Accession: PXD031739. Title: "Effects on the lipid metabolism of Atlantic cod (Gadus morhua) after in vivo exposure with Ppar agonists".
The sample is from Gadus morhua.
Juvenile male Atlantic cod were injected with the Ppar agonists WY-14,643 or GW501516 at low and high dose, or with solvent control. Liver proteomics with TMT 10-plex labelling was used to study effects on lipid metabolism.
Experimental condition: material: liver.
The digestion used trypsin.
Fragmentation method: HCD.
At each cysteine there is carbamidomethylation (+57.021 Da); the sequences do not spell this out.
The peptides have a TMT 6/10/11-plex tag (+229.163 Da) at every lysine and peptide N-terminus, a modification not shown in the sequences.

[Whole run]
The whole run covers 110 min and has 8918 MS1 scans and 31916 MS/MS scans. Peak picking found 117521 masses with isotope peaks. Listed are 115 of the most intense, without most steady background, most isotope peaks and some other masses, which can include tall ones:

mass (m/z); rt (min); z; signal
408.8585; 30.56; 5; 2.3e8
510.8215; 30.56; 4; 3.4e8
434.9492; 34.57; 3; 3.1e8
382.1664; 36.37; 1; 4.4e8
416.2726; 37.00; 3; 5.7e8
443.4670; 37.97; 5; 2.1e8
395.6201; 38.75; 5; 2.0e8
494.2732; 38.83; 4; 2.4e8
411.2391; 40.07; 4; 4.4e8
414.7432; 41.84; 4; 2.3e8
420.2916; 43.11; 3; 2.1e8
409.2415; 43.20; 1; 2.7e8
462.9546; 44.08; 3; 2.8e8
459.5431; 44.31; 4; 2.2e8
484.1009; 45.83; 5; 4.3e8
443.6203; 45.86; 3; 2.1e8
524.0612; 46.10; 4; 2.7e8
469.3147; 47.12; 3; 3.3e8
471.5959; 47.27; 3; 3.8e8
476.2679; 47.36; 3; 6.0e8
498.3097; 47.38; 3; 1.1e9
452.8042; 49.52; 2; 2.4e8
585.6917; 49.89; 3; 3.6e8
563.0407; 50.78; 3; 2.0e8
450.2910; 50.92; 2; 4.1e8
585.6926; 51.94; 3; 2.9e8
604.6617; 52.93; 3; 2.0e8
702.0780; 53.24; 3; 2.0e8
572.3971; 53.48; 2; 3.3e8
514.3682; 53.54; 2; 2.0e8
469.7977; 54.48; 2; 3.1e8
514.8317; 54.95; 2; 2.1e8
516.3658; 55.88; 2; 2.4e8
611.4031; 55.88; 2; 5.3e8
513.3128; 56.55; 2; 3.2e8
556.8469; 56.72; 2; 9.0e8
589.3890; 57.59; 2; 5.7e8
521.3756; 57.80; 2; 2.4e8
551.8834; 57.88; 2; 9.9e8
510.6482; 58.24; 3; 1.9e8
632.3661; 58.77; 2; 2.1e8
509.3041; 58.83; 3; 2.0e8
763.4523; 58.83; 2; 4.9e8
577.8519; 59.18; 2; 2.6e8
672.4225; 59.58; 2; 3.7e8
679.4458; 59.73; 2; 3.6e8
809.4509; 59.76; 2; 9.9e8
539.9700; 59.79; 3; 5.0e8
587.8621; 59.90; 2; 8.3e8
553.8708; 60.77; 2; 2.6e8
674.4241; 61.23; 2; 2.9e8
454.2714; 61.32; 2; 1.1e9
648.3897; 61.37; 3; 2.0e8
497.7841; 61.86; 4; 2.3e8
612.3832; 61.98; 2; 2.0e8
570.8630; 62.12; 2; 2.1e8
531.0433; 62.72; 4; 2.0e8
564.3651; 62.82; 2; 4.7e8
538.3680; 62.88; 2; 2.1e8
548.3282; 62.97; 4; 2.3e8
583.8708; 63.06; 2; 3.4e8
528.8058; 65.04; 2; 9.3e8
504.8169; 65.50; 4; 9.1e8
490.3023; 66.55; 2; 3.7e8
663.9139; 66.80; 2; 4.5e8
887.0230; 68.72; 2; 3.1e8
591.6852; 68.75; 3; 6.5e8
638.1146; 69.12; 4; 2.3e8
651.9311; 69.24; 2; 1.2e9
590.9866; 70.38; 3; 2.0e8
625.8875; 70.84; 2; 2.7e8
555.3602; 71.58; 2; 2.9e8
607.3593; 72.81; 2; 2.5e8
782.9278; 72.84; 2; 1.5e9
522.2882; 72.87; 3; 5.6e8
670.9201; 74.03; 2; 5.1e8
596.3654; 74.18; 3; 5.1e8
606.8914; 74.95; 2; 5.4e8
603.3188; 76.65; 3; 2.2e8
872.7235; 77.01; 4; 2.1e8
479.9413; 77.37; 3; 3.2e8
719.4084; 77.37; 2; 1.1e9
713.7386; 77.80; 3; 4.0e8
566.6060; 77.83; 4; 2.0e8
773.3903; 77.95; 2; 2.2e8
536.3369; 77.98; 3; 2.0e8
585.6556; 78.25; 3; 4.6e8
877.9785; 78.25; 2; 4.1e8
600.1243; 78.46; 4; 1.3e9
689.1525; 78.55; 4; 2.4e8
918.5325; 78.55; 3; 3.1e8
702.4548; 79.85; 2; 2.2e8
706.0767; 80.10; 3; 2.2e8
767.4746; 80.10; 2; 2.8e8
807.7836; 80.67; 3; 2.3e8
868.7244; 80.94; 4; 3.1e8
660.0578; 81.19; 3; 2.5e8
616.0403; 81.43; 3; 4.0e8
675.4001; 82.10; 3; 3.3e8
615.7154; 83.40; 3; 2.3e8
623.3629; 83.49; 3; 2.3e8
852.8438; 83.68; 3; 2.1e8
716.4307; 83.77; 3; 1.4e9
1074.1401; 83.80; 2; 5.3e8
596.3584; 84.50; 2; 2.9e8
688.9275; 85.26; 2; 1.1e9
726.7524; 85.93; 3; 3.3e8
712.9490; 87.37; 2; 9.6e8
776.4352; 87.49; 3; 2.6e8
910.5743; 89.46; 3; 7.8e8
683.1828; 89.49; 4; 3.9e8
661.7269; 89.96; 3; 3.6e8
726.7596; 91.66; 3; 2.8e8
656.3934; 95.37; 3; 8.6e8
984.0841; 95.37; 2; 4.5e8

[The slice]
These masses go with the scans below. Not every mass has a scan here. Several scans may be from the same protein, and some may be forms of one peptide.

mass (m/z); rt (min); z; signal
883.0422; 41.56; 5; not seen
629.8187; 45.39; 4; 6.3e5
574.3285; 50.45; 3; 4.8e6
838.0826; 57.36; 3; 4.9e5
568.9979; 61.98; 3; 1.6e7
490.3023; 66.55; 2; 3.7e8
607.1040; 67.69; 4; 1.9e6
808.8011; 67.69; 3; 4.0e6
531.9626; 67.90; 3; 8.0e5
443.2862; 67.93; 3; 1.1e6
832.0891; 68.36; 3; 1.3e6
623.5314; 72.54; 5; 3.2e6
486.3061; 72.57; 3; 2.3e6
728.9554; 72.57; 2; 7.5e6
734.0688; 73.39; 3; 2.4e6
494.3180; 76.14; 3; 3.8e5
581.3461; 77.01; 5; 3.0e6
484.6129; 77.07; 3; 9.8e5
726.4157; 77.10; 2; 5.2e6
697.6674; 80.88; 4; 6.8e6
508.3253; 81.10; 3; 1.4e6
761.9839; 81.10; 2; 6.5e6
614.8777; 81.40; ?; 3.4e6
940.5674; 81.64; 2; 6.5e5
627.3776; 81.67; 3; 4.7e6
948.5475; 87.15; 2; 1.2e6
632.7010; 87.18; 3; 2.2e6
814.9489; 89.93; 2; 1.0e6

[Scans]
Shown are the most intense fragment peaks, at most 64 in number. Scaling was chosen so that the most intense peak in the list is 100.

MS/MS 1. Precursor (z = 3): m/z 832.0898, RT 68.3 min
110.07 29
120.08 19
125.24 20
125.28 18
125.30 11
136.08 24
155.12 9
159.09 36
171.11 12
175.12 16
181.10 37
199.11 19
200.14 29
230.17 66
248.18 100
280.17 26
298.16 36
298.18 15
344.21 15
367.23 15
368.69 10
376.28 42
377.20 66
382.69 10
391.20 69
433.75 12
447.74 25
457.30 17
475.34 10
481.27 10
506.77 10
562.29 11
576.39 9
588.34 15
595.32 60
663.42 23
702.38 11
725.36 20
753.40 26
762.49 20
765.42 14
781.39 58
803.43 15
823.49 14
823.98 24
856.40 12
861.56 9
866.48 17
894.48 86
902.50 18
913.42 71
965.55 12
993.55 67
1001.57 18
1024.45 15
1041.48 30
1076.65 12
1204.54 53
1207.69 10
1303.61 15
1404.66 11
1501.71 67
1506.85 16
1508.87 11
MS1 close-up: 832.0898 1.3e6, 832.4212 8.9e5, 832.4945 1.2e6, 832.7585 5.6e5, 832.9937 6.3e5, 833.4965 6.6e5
Top candidate: HNNWLVPTVYQGMYNATTR 0.99
Peak identities:
175.12: y(1) +R
562.29: y(5)
725.36: y(6) +Y
856.40: y(7) +M
913.42: y(8) +G
1041.48: y(9) +Q
1204.54: y(10) +Y
1303.61: y(11) +V
1404.66: y(12) +T
1501.71: y(13) +P
367.23: b(1) +H
481.27: b(2) +N
595.32: b(3) +N
298.16: b(3)++
781.39: b(4) +W
391.20: b(4)++
894.48: b(5) +L
447.74: b(5)++
993.55: b(6) +V
1024.45: y(9)-NH3
382.69: b(4)-NH3++
753.40: a(4)
866.48: a(5)
965.55: a(6)
171.11: internal-PT-CO
181.10: internal-PT-H2O
199.11: internal-PT
280.17: internal-VPT-H2O
298.18: internal-VPT
110.07: imm(H)
136.08: imm(Y)
159.09: imm(W)
230.17: intact tag
Probable co-eluting peptide: NLMNTVVSTVK, charge 2, m/z 832.49; its peaks: y(1) 376.28, b(2) 457.30, y(2) 475.34, y(3) 576.39, b(3) 588.34, y(4) 663.42, b(4) 702.38, y(5) 762.49, b(5) 803.43, y(6) 861.56, b(6) 902.50, b(7) 1001.57, y(8) 1076.65, y(9) 1207.69

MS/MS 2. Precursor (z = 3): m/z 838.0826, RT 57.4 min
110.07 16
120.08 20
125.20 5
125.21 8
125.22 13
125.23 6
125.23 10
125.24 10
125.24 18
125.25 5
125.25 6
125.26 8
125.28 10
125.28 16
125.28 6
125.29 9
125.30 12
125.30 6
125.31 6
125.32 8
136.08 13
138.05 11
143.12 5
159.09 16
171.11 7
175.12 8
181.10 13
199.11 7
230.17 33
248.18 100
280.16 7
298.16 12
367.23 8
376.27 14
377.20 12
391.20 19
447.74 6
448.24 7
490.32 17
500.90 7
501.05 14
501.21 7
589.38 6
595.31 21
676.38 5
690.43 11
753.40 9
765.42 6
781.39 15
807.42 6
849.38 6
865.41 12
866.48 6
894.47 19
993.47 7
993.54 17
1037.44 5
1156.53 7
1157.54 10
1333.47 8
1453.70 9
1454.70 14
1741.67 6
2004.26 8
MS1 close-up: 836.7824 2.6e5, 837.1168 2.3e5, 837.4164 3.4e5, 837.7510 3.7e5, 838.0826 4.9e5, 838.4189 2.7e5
Top candidate: HNNWLVPTVYQGM(ox)YN(deam)ATTR isolated at M+1 0.45; else HNNWLVPTVYQ(deam)GM(ox)YNATTR isolated at M+1 0.15
Peak identities (best match):
175.12: y(1) +R
367.23: b(1) +H
595.31: b(3) +NN
298.16: b(3)++
781.39: b(4) +W
391.20: b(4)++
894.47: b(5) +L
447.74: b(5)++
993.54: b(6) +V
753.40: a(4)
866.48: a(5)
110.07: imm(H)
136.08: imm(Y)
159.09: imm(W)
230.17: intact tag
448.24: b(5)++ isotope

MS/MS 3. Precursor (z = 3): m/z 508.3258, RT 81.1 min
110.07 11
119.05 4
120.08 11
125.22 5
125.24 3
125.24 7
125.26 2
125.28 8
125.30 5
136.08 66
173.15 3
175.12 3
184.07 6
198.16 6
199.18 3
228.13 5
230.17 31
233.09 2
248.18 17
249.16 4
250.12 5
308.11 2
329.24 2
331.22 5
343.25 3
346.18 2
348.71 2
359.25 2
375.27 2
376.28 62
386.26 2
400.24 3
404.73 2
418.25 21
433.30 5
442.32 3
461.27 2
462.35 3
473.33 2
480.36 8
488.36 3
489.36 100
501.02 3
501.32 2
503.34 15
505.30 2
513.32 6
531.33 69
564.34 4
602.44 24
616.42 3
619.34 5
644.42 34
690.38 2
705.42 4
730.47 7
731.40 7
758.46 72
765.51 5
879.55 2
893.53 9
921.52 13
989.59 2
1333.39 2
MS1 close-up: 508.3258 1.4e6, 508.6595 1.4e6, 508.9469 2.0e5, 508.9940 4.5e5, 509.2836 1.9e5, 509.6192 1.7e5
Top candidate: TSIINYLLK 0.99
Peak identities:
376.28: y(1) +K
489.36: y(2) +L
602.44: y(3) +L
765.51: y(4) +Y
879.55: y(5) +N
331.22: b(1) +T
418.25: b(2) +S
531.33: b(3) +I
644.42: b(4) +I
758.46: b(5) +N
921.52: b(6) +Y
359.25: y(1)-NH3
400.24: b(2)-H2O
513.32: b(3)-H2O
503.34: a(3)
616.42: a(4)
730.47: a(5)
893.53: a(6)
228.13: internal-IN
136.08: imm(Y)
230.17: intact tag

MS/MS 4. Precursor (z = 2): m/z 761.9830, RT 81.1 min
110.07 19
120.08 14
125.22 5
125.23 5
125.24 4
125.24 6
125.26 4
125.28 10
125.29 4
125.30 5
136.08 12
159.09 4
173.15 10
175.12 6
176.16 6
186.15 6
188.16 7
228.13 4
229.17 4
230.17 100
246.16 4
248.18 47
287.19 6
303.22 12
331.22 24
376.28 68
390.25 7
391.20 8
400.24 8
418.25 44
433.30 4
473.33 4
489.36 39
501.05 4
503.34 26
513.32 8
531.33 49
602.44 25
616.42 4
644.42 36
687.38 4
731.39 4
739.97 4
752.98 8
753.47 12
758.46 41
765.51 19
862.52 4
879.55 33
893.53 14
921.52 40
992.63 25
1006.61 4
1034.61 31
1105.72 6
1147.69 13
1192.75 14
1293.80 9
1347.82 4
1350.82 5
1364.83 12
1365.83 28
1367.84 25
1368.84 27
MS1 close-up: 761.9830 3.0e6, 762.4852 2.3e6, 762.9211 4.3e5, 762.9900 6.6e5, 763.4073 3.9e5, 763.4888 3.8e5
Same neutral mass as scan 3, at another charge and at about the same time. The peaks in common include scan 3's b(4), b(5), b(6), y(1), y(2), y(3), y(4) and y(5).
Top candidate: TSIINYLLK 0.99
Peak identities:
376.28: y(1) +K
489.36: y(2) +L
602.44: y(3) +L
765.51: y(4) +Y
879.55: y(5) +N
992.63: y(6) +I
1105.72: y(7) +I
1192.75: y(8) +S
331.22: b(1) +T
418.25: b(2) +S
531.33: b(3) +I
644.42: b(4) +I
758.46: b(5) +N
921.52: b(6) +Y
1034.61: b(7) +L
1147.69: b(8) +L
862.52: y(5)-NH3
400.24: b(2)-H2O
513.32: b(3)-H2O
303.22: a(1)
390.25: a(2)
503.34: a(3)
616.42: a(4)
893.53: a(6)
1006.61: a(7)
752.98: prec-H2O++
753.47: prec-NH3++
228.13: internal-IN
391.20: internal-INY
136.08: imm(Y)
230.17: intact tag

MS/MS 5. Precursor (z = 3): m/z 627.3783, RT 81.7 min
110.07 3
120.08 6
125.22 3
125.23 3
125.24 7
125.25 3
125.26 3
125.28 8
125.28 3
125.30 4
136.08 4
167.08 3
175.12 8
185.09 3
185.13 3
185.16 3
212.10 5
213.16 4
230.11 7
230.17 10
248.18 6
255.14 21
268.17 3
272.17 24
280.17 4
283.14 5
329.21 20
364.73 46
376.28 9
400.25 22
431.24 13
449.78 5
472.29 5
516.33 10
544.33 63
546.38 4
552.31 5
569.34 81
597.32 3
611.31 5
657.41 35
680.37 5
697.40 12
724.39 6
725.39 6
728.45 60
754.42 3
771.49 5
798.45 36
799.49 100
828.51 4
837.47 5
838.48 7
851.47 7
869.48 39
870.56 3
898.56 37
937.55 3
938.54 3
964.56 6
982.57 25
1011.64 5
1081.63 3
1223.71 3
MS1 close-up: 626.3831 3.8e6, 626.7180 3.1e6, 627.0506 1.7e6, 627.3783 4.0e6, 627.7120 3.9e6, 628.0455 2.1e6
Top candidate: SNLIAAVLATQPSIPR 0.99
Peak identities:
175.12: y(1) +R
272.17: y(2) +P
472.29: y(4) +SI
569.34: y(5) +P
697.40: y(6) +Q
798.45: y(7) +T
869.48: y(8) +A
982.57: y(9) +L
1081.63: y(10) +V
1223.71: y(12) +AA
431.24: b(2) +SN
544.33: b(3) +L
657.41: b(4) +I
728.45: b(5) +A
799.49: b(6) +A
898.56: b(7) +V
1011.64: b(8) +L
255.14: y(2)-NH3
552.31: y(5)-NH3
680.37: y(6)-NH3
851.47: y(8)-H2O
964.56: y(9)-H2O
516.33: a(3)
771.49: a(6)
870.56: a(7)
167.08: internal-PS-H2O
185.09: internal-PS
185.13: internal-IA
185.16: internal-VL-CO
212.10: internal-TQ-H2O
213.16: internal-VL
230.11: internal-TQ
230.17: intact tag
Probable co-eluting peptide: SYMLLVLPNAGIK, charge 3, m/z 626.38; its peaks: y(1) 376.28, y(3) 546.38, b(3) 611.31, b(4) 724.39, y(6) 828.51, b(5) 837.47

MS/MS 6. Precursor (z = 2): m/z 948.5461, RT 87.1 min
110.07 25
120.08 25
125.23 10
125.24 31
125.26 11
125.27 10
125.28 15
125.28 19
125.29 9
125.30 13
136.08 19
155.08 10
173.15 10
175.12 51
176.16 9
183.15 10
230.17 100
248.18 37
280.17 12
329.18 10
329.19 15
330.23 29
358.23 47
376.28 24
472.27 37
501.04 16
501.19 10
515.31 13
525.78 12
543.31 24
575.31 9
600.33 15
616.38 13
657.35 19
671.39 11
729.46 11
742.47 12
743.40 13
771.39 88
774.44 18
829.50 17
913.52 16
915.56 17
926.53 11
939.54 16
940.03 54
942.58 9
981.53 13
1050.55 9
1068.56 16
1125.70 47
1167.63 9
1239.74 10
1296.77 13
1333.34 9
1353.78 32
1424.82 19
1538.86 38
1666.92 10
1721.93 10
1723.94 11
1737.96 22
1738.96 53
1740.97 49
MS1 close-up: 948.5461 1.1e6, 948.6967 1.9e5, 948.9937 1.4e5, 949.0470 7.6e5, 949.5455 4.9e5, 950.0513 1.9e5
Top candidate: QNAGGNPLSVLTNLLR 0.99
Peak identities:
175.12: y(1) +R
616.38: y(5)
729.46: y(6) +L
915.56: y(8) +SV
1125.70: y(10) +PL
1239.74: y(11) +N
1296.77: y(12) +G
1353.78: y(13) +G
1424.82: y(14) +A
1538.86: y(15) +N
358.23: b(1) +Q
472.27: b(2) +N
543.31: b(3) +A
600.33: b(4) +G
657.35: b(5) +G
771.39: b(6) +N
981.53: b(8) +PL
1068.56: b(9) +S
1167.63: b(10) +V
1050.55: b(9)-H2O
330.23: a(1)
515.31: a(3)
743.40: a(6)
939.54: prec-H2O++
940.03: prec-NH3++
329.18: internal-LTN
230.17: intact tag

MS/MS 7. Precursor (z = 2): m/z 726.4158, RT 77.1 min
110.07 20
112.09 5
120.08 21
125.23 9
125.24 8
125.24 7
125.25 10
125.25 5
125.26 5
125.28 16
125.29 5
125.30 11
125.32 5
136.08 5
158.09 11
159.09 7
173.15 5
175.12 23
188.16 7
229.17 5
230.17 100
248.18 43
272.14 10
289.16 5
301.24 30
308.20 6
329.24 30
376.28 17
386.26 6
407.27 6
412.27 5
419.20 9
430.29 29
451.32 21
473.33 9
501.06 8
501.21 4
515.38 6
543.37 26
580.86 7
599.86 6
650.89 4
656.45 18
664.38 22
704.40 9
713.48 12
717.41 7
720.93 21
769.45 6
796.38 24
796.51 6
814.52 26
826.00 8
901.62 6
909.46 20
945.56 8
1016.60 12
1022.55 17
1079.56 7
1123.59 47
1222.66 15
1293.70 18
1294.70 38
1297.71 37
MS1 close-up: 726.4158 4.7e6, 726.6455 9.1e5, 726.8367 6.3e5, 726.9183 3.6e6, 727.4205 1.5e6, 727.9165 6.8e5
Top candidate: VTLLGTMAFGGR 0.99
Peak identities:
175.12: y(1) +R
289.16: y(3) +GG
796.38: y(8)
909.46: y(9) +L
1022.55: y(10) +L
1123.59: y(11) +T
329.24: b(1) +V
430.29: b(2) +T
543.37: b(3) +L
656.45: b(4) +L
713.48: b(5) +G
814.52: b(6) +T
945.56: b(7) +M
1016.60: b(8) +A
158.09: y(1)-NH3
272.14: y(3)-NH3
419.20: y(4)-NH3
412.27: b(2)-H2O
796.51: b(6)-H2O
301.24: a(1)
515.38: a(3)
717.41: prec-H2O++
112.09: imm(R-NH3)
120.08: imm(F)
230.17: intact tag

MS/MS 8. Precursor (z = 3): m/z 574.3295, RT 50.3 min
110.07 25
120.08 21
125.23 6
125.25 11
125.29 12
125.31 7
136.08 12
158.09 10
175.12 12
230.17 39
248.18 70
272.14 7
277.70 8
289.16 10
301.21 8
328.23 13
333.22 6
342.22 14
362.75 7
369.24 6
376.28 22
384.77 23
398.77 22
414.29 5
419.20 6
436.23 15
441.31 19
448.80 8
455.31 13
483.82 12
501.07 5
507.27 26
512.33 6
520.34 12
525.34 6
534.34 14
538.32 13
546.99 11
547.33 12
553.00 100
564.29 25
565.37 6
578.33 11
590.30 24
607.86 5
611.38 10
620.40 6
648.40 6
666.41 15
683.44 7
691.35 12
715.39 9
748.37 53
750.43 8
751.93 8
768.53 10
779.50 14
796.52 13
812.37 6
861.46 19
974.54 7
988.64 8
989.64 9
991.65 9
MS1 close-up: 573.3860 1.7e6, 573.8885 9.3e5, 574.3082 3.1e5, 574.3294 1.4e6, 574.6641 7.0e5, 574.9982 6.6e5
Top candidate: RPVTLLGTM(ox)AFGGR 0.99
Peak identities:
175.12: y(1) +R
289.16: y(3) +GG
436.23: y(4) +F
507.27: y(5) +A
812.37: y(8) +GTM(ox)
683.44: b(4)
342.22: b(4)++
796.52: b(5) +L
398.77: b(5)++
455.31: b(6)++ +L
483.82: b(7)++ +G
534.34: b(8)++ +T
607.86: b(9)++ +M(ox)
158.09: y(1)-NH3
272.14: y(3)-NH3
419.20: y(4)-NH3
590.30: y(6)-CH4SO
691.35: y(7)-CH4SO
748.37: y(8)-CH4SO
861.46: y(9)-CH4SO
974.54: y(10)-CH4SO
565.37: b(3)-NH3
666.41: b(4)-NH3
333.22: b(4)-H2O++
779.50: b(5)-NH3
525.34: b(8)-H2O++
768.53: a(5)
553.00: prec-CH4SO+++
120.08: imm(F)
230.17: intact tag

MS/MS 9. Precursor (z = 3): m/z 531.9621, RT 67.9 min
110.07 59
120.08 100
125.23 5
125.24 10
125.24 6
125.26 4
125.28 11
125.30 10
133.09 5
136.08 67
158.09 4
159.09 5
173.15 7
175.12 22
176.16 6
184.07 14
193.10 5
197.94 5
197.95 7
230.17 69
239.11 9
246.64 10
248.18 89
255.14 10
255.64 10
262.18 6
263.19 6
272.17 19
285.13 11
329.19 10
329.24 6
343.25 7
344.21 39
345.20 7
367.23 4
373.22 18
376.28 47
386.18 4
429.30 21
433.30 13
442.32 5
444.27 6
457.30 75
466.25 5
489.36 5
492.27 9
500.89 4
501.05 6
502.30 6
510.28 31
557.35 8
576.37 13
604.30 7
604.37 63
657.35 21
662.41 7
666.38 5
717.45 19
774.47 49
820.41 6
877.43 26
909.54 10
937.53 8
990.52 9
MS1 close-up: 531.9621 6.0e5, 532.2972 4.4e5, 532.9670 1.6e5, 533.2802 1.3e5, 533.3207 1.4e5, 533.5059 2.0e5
Top candidate: NLFLGYFHTPR 0.99
Peak identities:
175.12: y(1) +R
272.17: y(2) +P
373.22: y(3) +T
510.28: y(4) +H
255.64: y(4)++
657.35: y(5) +F
820.41: y(6) +Y
877.43: y(7) +G
990.52: y(8) +L
344.21: b(1) +N
457.30: b(2) +L
604.37: b(3) +F
717.45: b(4) +L
774.47: b(5) +G
937.53: b(6) +Y
158.09: y(1)-NH3
255.14: y(2)-NH3
492.27: y(4)-H2O
246.64: y(4)-H2O++
429.30: a(2)
576.37: a(3)
909.54: a(6)
239.11: internal-HT
285.13: internal-FH
386.18: internal-FHT
110.07: imm(H)
120.08: imm(F)
136.08: imm(Y)
230.17: intact tag

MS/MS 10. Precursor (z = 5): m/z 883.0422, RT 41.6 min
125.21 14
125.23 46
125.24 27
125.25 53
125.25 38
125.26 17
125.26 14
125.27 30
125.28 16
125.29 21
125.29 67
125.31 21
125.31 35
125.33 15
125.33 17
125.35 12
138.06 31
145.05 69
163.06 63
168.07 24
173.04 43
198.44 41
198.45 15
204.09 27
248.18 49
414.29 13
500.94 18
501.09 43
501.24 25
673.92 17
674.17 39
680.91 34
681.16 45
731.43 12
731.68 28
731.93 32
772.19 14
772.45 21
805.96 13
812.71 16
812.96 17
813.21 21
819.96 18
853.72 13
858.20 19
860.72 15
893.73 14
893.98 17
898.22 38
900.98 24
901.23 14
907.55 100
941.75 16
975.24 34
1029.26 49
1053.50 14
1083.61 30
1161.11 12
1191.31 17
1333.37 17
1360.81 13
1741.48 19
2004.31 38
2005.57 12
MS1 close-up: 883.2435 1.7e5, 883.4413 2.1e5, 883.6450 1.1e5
Top candidate: unidentified

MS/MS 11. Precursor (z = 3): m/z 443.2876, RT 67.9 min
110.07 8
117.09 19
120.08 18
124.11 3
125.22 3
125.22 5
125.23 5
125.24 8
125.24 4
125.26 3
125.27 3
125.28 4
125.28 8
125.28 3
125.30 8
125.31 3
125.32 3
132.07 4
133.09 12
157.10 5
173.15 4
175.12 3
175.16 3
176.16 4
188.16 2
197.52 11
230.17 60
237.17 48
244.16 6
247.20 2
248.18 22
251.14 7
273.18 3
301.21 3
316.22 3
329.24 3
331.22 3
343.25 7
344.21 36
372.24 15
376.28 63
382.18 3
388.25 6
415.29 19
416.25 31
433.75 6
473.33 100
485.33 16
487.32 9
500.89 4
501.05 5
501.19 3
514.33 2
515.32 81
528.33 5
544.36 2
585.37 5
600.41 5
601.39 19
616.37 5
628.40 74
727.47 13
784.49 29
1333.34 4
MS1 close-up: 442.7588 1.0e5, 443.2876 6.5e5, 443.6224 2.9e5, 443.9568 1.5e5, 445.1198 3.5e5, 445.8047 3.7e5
Top candidate: WVLVGAPK 0.99
Peak identities:
376.28: y(1) +K
473.33: y(2) +P
237.17: y(2)++
544.36: y(3) +A
601.39: y(4) +G
416.25: b(1) +W
515.32: b(2) +V
628.40: b(3) +L
727.47: b(4) +V
784.49: b(5) +G
388.25: a(1)
487.32: a(2)
600.41: a(3)
157.10: internal-VG
230.17: intact tag

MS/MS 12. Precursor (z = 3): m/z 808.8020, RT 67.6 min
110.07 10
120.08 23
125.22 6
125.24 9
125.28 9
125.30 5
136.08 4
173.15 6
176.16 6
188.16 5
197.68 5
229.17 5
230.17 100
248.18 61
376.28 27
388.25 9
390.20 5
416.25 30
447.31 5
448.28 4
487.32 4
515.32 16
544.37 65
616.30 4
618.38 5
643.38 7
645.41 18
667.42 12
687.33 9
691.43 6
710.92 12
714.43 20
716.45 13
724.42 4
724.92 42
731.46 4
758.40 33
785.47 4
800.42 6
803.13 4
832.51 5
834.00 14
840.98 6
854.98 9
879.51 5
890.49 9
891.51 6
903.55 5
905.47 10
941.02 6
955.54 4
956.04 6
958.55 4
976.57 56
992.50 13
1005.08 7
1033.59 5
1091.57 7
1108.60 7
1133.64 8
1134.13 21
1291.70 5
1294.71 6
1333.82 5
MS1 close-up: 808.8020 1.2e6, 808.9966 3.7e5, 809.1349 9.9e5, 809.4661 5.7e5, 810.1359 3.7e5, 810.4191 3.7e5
Top candidate: WVQDFSVKPYATPAK 0.99
Peak identities:
376.28: y(1) +K
447.31: y(2) +A
544.37: y(3) +P
645.41: y(4) +T
716.45: y(5) +A
879.51: y(6) +Y
976.57: y(7) +P
1333.82: y(8) +K
667.42: y(8)++
834.00: y(11)++ +FSV
891.51: y(12)++ +D
955.54: y(13)++ +Q
1005.08: y(14)++ +V
416.25: b(1) +W
515.32: b(2) +V
643.38: b(3) +Q
758.40: b(4) +D
905.47: b(5) +F
992.50: b(6) +S
1091.57: b(7) +V
724.92: b(8)++ +K
854.98: b(10)++ +PY
890.49: b(11)++ +A
941.02: b(12)++ +T
958.55: y(7)-H2O
388.25: a(1)
487.32: a(2)
803.13: prec-NH3+++
618.38: internal-KPY
691.43: internal-FSVK
120.08: imm(F)
136.08: imm(Y)
230.17: intact tag
956.04: y(13)++ isotope

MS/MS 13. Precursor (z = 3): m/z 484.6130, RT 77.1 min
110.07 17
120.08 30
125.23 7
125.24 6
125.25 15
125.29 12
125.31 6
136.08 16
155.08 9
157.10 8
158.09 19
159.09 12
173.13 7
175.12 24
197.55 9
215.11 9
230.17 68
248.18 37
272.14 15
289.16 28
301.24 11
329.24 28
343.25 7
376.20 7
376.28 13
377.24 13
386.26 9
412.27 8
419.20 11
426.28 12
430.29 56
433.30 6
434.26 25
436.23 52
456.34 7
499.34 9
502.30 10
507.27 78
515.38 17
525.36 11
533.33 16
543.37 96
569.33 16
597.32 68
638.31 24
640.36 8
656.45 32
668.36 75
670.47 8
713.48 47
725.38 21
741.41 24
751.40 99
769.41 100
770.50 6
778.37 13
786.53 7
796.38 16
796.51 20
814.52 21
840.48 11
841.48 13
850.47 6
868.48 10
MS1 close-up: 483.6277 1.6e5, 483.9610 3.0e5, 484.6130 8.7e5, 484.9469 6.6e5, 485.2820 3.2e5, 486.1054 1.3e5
The same neutral mass as scan 7, at another charge and at about the same time. Shared peaks include that scan's b(2), b(3), b(4), b(5), b(6), y(1), y(3) and y(8).
Top candidate: VTLLGTMAFGGR 0.99
Peak identities:
175.12: y(1) +R
289.16: y(3) +GG
436.23: y(4) +F
507.27: y(5) +A
638.31: y(6) +M
796.38: y(8) +GT
329.24: b(1) +V
430.29: b(2) +T
543.37: b(3) +L
656.45: b(4) +L
713.48: b(5) +G
814.52: b(6) +T
158.09: y(1)-NH3
215.11: y(2)-NH3
272.14: y(3)-NH3
419.20: y(4)-NH3
778.37: y(8)-H2O
412.27: b(2)-H2O
525.36: b(3)-H2O
796.51: b(6)-H2O
301.24: a(1)
515.38: a(3)
786.53: a(6)
120.08: imm(F)
230.17: intact tag

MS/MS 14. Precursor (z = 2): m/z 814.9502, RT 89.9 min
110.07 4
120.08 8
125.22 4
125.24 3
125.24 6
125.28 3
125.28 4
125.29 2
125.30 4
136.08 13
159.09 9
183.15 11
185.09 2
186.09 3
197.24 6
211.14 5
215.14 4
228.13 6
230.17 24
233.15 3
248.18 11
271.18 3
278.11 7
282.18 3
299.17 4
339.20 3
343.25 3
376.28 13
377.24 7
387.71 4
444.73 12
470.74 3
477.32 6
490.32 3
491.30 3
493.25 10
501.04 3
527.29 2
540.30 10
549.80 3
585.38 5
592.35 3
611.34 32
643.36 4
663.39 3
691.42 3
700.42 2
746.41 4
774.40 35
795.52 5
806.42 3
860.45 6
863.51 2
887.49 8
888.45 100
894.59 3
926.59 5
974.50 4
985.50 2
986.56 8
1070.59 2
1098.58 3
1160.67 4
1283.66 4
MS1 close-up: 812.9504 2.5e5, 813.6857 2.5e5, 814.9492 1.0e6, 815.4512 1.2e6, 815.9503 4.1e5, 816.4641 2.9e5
Top candidate: FYAYNPLAGGLLT 0.99
Peak identities:
233.15: y(2) +LT
377.24: b(1) +F
540.30: b(2) +Y
611.34: b(3) +A
774.40: b(4) +Y
888.45: b(5) +N
985.50: b(6) +P
1098.58: b(7) +L
1283.66: b(10) +AGG
215.14: y(2)-H2O
746.41: a(4)
860.45: a(5)
1070.59: a(7)
183.15: internal-PL-CO
186.09: internal-AGG
211.14: internal-PL
228.13: internal-GGL
278.11: internal-YN
282.18: internal-PLA
299.17: internal-LAGG
339.20: internal-PLAG
120.08: imm(F)
136.08: imm(Y)
230.17: intact tag

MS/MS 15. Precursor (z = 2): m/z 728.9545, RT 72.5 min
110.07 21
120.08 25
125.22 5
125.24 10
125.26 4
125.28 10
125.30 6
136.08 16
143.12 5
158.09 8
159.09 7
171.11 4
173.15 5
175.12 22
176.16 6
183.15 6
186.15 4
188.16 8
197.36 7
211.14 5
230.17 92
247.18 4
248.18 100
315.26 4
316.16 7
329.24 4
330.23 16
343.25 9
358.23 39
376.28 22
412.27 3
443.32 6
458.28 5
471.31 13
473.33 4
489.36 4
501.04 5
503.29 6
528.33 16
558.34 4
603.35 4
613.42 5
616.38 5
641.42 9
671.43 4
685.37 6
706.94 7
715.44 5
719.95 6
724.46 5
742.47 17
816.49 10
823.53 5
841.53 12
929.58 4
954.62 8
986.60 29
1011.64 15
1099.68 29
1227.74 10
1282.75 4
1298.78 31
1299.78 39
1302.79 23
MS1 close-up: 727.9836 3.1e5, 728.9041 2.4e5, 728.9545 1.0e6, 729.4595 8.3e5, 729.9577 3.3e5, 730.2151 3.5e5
Top candidate: QLGITVLGIGTR 0.99
Peak identities:
175.12: y(1) +R
503.29: y(5)
616.38: y(6) +L
715.44: y(7) +V
816.49: y(8) +T
929.58: y(9) +I
986.60: y(10) +G
1099.68: y(11) +L
358.23: b(1) +Q
471.31: b(2) +L
528.33: b(3) +G
641.42: b(4) +I
742.47: b(5) +T
841.53: b(6) +V
954.62: b(7) +L
1011.64: b(8) +G
158.09: y(1)-NH3
316.16: y(3)-NH3
724.46: b(5)-H2O
823.53: b(6)-H2O
330.23: a(1)
443.32: a(2)
613.42: a(4)
719.95: prec-H2O++
230.17: intact tag

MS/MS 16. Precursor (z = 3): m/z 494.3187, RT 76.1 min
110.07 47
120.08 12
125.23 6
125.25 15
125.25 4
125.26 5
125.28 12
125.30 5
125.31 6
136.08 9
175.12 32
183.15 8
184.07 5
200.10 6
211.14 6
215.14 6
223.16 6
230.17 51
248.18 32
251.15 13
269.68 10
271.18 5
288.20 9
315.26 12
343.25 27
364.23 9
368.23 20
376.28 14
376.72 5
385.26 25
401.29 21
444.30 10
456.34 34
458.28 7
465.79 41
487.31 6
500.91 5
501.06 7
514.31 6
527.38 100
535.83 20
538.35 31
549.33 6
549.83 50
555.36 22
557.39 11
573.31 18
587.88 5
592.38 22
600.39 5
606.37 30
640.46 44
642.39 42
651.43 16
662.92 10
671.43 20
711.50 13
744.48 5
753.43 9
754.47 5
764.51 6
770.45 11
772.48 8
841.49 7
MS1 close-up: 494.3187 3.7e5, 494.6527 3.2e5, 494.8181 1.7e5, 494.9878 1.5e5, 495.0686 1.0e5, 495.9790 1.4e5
Top candidate: LIAIAQSGLPLR 0.99
Peak identities:
175.12: y(1) +R
288.20: y(2) +L
385.26: y(3) +P
555.36: y(5) +GL
642.39: y(6) +S
770.45: y(7) +Q
841.49: y(8) +A
343.25: b(1) +L
456.34: b(2) +I
527.38: b(3) +A
640.46: b(4) +I
711.50: b(5) +A
271.18: y(2)-NH3
368.23: y(3)-NH3
753.43: y(7)-NH3
376.72: y(7)-H2O++
315.26: a(1)
230.17: intact tag

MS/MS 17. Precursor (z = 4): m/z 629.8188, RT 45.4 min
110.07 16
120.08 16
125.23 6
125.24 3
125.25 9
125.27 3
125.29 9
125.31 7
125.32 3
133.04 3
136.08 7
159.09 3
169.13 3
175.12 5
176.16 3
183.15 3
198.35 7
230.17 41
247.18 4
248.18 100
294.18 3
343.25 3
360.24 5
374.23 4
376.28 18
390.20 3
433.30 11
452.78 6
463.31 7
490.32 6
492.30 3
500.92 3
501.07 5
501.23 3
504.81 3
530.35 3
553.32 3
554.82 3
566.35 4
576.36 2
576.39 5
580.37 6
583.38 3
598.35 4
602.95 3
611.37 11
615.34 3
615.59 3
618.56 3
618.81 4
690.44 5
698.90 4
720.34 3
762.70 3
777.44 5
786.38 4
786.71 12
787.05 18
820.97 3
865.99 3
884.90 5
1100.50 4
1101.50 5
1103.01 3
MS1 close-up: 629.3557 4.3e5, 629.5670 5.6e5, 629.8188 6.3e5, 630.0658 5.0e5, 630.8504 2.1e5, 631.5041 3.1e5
Top candidate: no confident match

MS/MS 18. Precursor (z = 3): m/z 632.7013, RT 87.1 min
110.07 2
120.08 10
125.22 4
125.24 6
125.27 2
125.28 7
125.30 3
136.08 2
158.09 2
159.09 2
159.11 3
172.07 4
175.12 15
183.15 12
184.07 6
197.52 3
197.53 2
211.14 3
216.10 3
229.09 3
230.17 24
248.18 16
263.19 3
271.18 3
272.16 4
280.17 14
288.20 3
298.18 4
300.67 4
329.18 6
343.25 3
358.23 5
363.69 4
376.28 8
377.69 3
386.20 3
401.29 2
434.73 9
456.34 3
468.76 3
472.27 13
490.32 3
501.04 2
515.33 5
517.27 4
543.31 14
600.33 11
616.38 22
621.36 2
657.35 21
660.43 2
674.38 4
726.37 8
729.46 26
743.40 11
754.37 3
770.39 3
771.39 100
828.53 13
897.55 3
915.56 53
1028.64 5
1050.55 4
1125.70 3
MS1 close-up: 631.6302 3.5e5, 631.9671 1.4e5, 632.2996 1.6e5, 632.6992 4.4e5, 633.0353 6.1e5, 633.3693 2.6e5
Same neutral mass as scan 6, at another charge and at about the same time. Recurring here: that scan's b(4), b(5), b(6), y(1), y(5), y(6), y(8) and y(10).
Top candidate: QNAGGNPLSVLTNLLR 0.99
Peak identities:
175.12: y(1) +R
288.20: y(2) +L
401.29: y(3) +L
515.33: y(4) +N
616.38: y(5) +T
729.46: y(6) +L
828.53: y(7) +V
915.56: y(8) +S
1028.64: y(9) +L
1125.70: y(10) +P
358.23: b(1) +Q
472.27: b(2) +N
543.31: b(3) +A
600.33: b(4) +G
657.35: b(5) +G
771.39: b(6) +N
158.09: y(1)-NH3
271.18: y(2)-NH3
897.55: y(8)-H2O
754.37: b(6)-NH3
1050.55: b(9)-H2O
743.40: a(6)
172.07: internal-GN
183.15: internal-PL-CO
211.14: internal-PL
216.10: internal-TN
229.09: internal-GGN
280.17: internal-PLS-H2O
298.18: internal-PLS
329.18: internal-LTN
230.17: intact tag

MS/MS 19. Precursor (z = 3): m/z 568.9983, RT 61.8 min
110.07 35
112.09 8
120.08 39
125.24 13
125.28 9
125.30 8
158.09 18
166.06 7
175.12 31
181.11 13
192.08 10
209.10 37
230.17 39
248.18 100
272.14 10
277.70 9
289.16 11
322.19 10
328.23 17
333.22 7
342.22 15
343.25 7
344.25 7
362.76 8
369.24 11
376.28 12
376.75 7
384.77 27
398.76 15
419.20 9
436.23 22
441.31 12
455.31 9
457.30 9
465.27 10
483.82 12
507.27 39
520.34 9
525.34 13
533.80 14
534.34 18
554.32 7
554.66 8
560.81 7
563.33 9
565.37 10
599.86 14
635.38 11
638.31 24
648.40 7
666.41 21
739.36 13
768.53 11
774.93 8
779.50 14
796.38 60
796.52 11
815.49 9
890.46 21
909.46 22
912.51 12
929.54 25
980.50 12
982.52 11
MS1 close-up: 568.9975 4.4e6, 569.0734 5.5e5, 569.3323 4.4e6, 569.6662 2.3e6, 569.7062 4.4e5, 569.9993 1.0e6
Against scan 8, the neutral mass is about 15.99 Da lighter. The peaks in common include scan 8's b(5)++, b(6)++, b(7)++, b(8)++, y(1), y(3), y(4) and y(5). Moved by the same mass, divided by the ion's charge: scan 8's b(9)++ to 599.86, y(8) to 796.38.
Top candidate: RPVTLLGTMAFGGR 0.99
Peak identities:
175.12: y(1) +R
289.16: y(3) +GG
436.23: y(4) +F
507.27: y(5) +A
638.31: y(6) +M
739.36: y(7) +T
796.38: y(8) +G
909.46: y(9) +L
342.22: b(4)++
796.52: b(5) +L
398.76: b(5)++
455.31: b(6)++ +L
483.82: b(7)++ +G
534.34: b(8)++ +T
599.86: b(9)++ +M
635.38: b(10)++ +A
158.09: y(1)-NH3
272.14: y(3)-NH3
419.20: y(4)-NH3
565.37: b(3)-NH3
666.41: b(4)-NH3
333.22: b(4)-H2O++
779.50: b(5)-NH3
525.34: b(8)-H2O++
768.53: a(5)
563.33: prec-NH3+++
112.09: imm(R-NH3)
120.08: imm(F)
230.17: intact tag

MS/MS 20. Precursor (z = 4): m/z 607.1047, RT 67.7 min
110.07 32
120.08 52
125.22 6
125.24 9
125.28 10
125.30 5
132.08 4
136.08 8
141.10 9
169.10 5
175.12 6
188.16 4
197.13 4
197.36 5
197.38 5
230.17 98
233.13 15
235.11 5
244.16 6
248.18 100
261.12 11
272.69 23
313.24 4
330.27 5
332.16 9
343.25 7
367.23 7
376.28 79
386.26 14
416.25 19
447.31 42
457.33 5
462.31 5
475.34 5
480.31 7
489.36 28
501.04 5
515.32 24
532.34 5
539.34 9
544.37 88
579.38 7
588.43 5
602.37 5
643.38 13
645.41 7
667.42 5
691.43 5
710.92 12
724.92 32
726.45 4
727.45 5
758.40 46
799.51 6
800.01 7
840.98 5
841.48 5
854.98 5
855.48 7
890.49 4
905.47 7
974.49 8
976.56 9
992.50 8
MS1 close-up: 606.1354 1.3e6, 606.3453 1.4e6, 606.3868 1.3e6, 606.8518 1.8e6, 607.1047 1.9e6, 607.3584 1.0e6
Top candidate: WVQDFSVKPYATPAK isolated at M+1 0.99
Peak identities:
376.28: y(1) +K
447.31: y(2) +A
544.37: y(3) +P
272.69: y(3)++
645.41: y(4) +T
976.56: y(7) +PYA
667.42: y(8)++ +K
416.25: b(1) +W
515.32: b(2) +V
643.38: b(3) +Q
758.40: b(4) +D
905.47: b(5) +F
992.50: b(6) +S
724.92: b(8)++ +VK
854.98: b(10)++ +PY
890.49: b(11)++ +A
974.49: b(6)-H2O
141.10: internal-PA-CO
169.10: internal-PA
233.13: internal-PY-CO
235.11: internal-FS
261.12: internal-PY
332.16: internal-PYA
457.33: internal-VK
691.43: internal-FSVK
120.08: imm(F)
136.08: imm(Y)
230.17: intact tag
855.48: b(10)++ isotope

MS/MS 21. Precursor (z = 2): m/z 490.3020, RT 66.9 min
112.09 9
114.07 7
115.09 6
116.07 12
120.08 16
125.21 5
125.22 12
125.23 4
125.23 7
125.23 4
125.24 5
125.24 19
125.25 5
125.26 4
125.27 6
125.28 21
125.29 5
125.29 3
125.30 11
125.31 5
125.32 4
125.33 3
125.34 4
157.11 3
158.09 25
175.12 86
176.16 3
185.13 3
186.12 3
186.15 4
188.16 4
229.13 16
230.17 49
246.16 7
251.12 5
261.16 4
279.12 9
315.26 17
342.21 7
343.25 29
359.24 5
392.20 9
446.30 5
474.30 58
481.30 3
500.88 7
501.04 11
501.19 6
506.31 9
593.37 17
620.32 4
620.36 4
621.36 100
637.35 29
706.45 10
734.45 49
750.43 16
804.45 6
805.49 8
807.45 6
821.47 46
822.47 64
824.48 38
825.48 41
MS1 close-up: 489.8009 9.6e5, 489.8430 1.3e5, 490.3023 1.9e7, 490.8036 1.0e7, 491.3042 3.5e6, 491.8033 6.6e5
Top candidate: no confident match

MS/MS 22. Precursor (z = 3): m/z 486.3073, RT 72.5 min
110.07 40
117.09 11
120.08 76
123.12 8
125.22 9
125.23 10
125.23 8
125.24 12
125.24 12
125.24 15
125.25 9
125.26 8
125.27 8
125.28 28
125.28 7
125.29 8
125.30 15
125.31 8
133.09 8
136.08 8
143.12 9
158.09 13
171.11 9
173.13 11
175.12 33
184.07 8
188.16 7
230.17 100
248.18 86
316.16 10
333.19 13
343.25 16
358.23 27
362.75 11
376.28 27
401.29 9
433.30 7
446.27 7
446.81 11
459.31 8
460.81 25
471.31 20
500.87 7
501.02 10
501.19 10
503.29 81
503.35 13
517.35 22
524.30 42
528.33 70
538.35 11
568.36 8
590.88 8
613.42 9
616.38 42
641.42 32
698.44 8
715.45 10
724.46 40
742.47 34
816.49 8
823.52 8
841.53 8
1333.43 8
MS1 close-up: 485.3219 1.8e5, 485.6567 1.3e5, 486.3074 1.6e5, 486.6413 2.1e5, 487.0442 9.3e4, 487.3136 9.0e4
The same neutral mass as scan 15, at another charge and at about the same time. Recurring here: that scan's b(4), b(5), b(6), y(1), y(5), y(6), y(7) and y(8).
Top candidate: QLGITVLGIGTR 0.99
Peak identities:
175.12: y(1) +R
333.19: y(3) +GT
446.27: y(4) +I
503.29: y(5) +G
616.38: y(6) +L
715.45: y(7) +V
816.49: y(8) +T
358.23: b(1) +Q
471.31: b(2) +L
528.33: b(3) +G
641.42: b(4) +I
742.47: b(5) +T
841.53: b(6) +V
158.09: y(1)-NH3
316.16: y(3)-NH3
724.46: b(5)-H2O
823.52: b(6)-H2O
613.42: a(4)
230.17: intact tag

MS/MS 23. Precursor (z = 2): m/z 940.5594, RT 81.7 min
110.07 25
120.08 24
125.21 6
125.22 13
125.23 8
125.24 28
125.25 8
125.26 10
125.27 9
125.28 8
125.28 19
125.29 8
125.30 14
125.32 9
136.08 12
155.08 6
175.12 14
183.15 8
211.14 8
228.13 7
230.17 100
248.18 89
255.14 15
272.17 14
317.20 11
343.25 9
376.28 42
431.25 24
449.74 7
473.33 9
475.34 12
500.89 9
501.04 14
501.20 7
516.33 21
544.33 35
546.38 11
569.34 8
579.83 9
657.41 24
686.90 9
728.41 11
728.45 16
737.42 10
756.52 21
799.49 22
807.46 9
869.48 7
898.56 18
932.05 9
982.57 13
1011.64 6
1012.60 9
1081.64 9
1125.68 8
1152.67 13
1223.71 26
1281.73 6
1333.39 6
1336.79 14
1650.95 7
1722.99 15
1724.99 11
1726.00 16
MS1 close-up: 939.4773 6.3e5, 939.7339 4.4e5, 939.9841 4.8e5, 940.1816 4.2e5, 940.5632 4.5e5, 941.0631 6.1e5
Same neutral mass as scan 5, in a different charge state and at about the same time. The peaks in common include scan 5's b(8), y(1), y(2), y(5), y(8), y(9), y(10) and y(12).
Top candidate: SNLIAAVLATQPSIPR 0.99
Peak identities:
175.12: y(1) +R
272.17: y(2) +P
569.34: y(5) +PSI
869.48: y(8) +ATQ
982.57: y(9) +L
1081.64: y(10) +V
1152.67: y(11) +A
1223.71: y(12) +A
1336.79: y(13) +I
317.20: b(1) +S
431.25: b(2) +N
544.33: b(3) +L
657.41: b(4) +I
728.45: b(5) +A
799.49: b(6) +A
898.56: b(7) +V
1011.64: b(8) +L
255.14: y(2)-NH3
516.33: a(3)
932.05: prec-NH3++
230.17: intact tag

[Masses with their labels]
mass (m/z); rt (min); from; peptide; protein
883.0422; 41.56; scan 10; unassigned; -
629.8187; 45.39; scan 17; unassigned; -
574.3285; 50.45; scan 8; RPVTLLGTM(ox)AFGGR; akr7a3
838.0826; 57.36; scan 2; HNNWLVPTVYQGM(ox)YN(deam)ATTR isolated at M+1 (only a guess); akr7a3, if the peptide is right
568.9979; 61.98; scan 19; RPVTLLGTMAFGGR; akr7a3
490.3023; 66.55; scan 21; unassigned; -
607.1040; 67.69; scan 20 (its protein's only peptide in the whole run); WVQDFSVKPYATPAK isolated at M+1; gatd1 (rests on one peptide)
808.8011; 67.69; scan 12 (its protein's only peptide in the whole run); WVQDFSVKPYATPAK; gatd1 (rests on one peptide)
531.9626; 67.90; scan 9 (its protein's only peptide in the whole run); NLFLGYFHTPR; TRIP11 (rests on one peptide)
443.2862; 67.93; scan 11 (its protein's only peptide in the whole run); WVLVGAPK; Integrin, alpha 9 (A0A8C4ZKJ9) (rests on one peptide)
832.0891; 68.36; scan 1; HNNWLVPTVYQGMYNATTR; akr7a3
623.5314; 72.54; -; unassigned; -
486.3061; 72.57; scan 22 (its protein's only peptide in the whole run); QLGITVLGIGTR; COL6A3 (rests on one peptide)
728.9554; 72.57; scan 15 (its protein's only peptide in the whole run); QLGITVLGIGTR; COL6A3 (rests on one peptide)
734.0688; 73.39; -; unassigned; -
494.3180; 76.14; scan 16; LIAIAQSGLPLR; REPS1
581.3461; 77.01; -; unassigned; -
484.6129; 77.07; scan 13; VTLLGTMAFGGR; akr7a3
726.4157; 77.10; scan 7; VTLLGTMAFGGR; akr7a3
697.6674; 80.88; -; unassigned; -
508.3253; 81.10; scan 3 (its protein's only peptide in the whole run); TSIINYLLK; RRM domain-containing protein (A0A8C4ZRC8) (rests on one peptide)
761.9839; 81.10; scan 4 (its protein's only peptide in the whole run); TSIINYLLK; RRM domain-containing protein (A0A8C4ZRC8) (rests on one peptide)
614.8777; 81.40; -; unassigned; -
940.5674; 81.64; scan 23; SNLIAAVLATQPSIPR; REPS1
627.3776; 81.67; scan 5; SNLIAAVLATQPSIPR; REPS1
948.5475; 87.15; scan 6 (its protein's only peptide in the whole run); QNAGGNPLSVLTNLLR; CD99 (A0A8C4Z934) (rests on one peptide)
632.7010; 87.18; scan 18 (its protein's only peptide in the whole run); QNAGGNPLSVLTNLLR; CD99 (A0A8C4Z934) (rests on one peptide)
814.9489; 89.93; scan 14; FYAYNPLAGGLLT; akr7a3

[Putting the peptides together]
- Scans 1, 7, 8, 13, 14 and 19: 4 peptides of Aldo-keto reductase family 7, member A3 (aflatoxin aldehyde reductase) (akr7a3, A0A8C4YXL0). These scans cover residues 37-50, 182-200 and 217-229 of its 354 residues. Scan 2 may belong here too.
- Scans 5, 16 and 23: 2 peptides of RALBP1 associated Eps domain containing 1 (REPS1, A0A8C5FGJ4). These scans cover residues 75-86 and 795-810 of its 867 residues.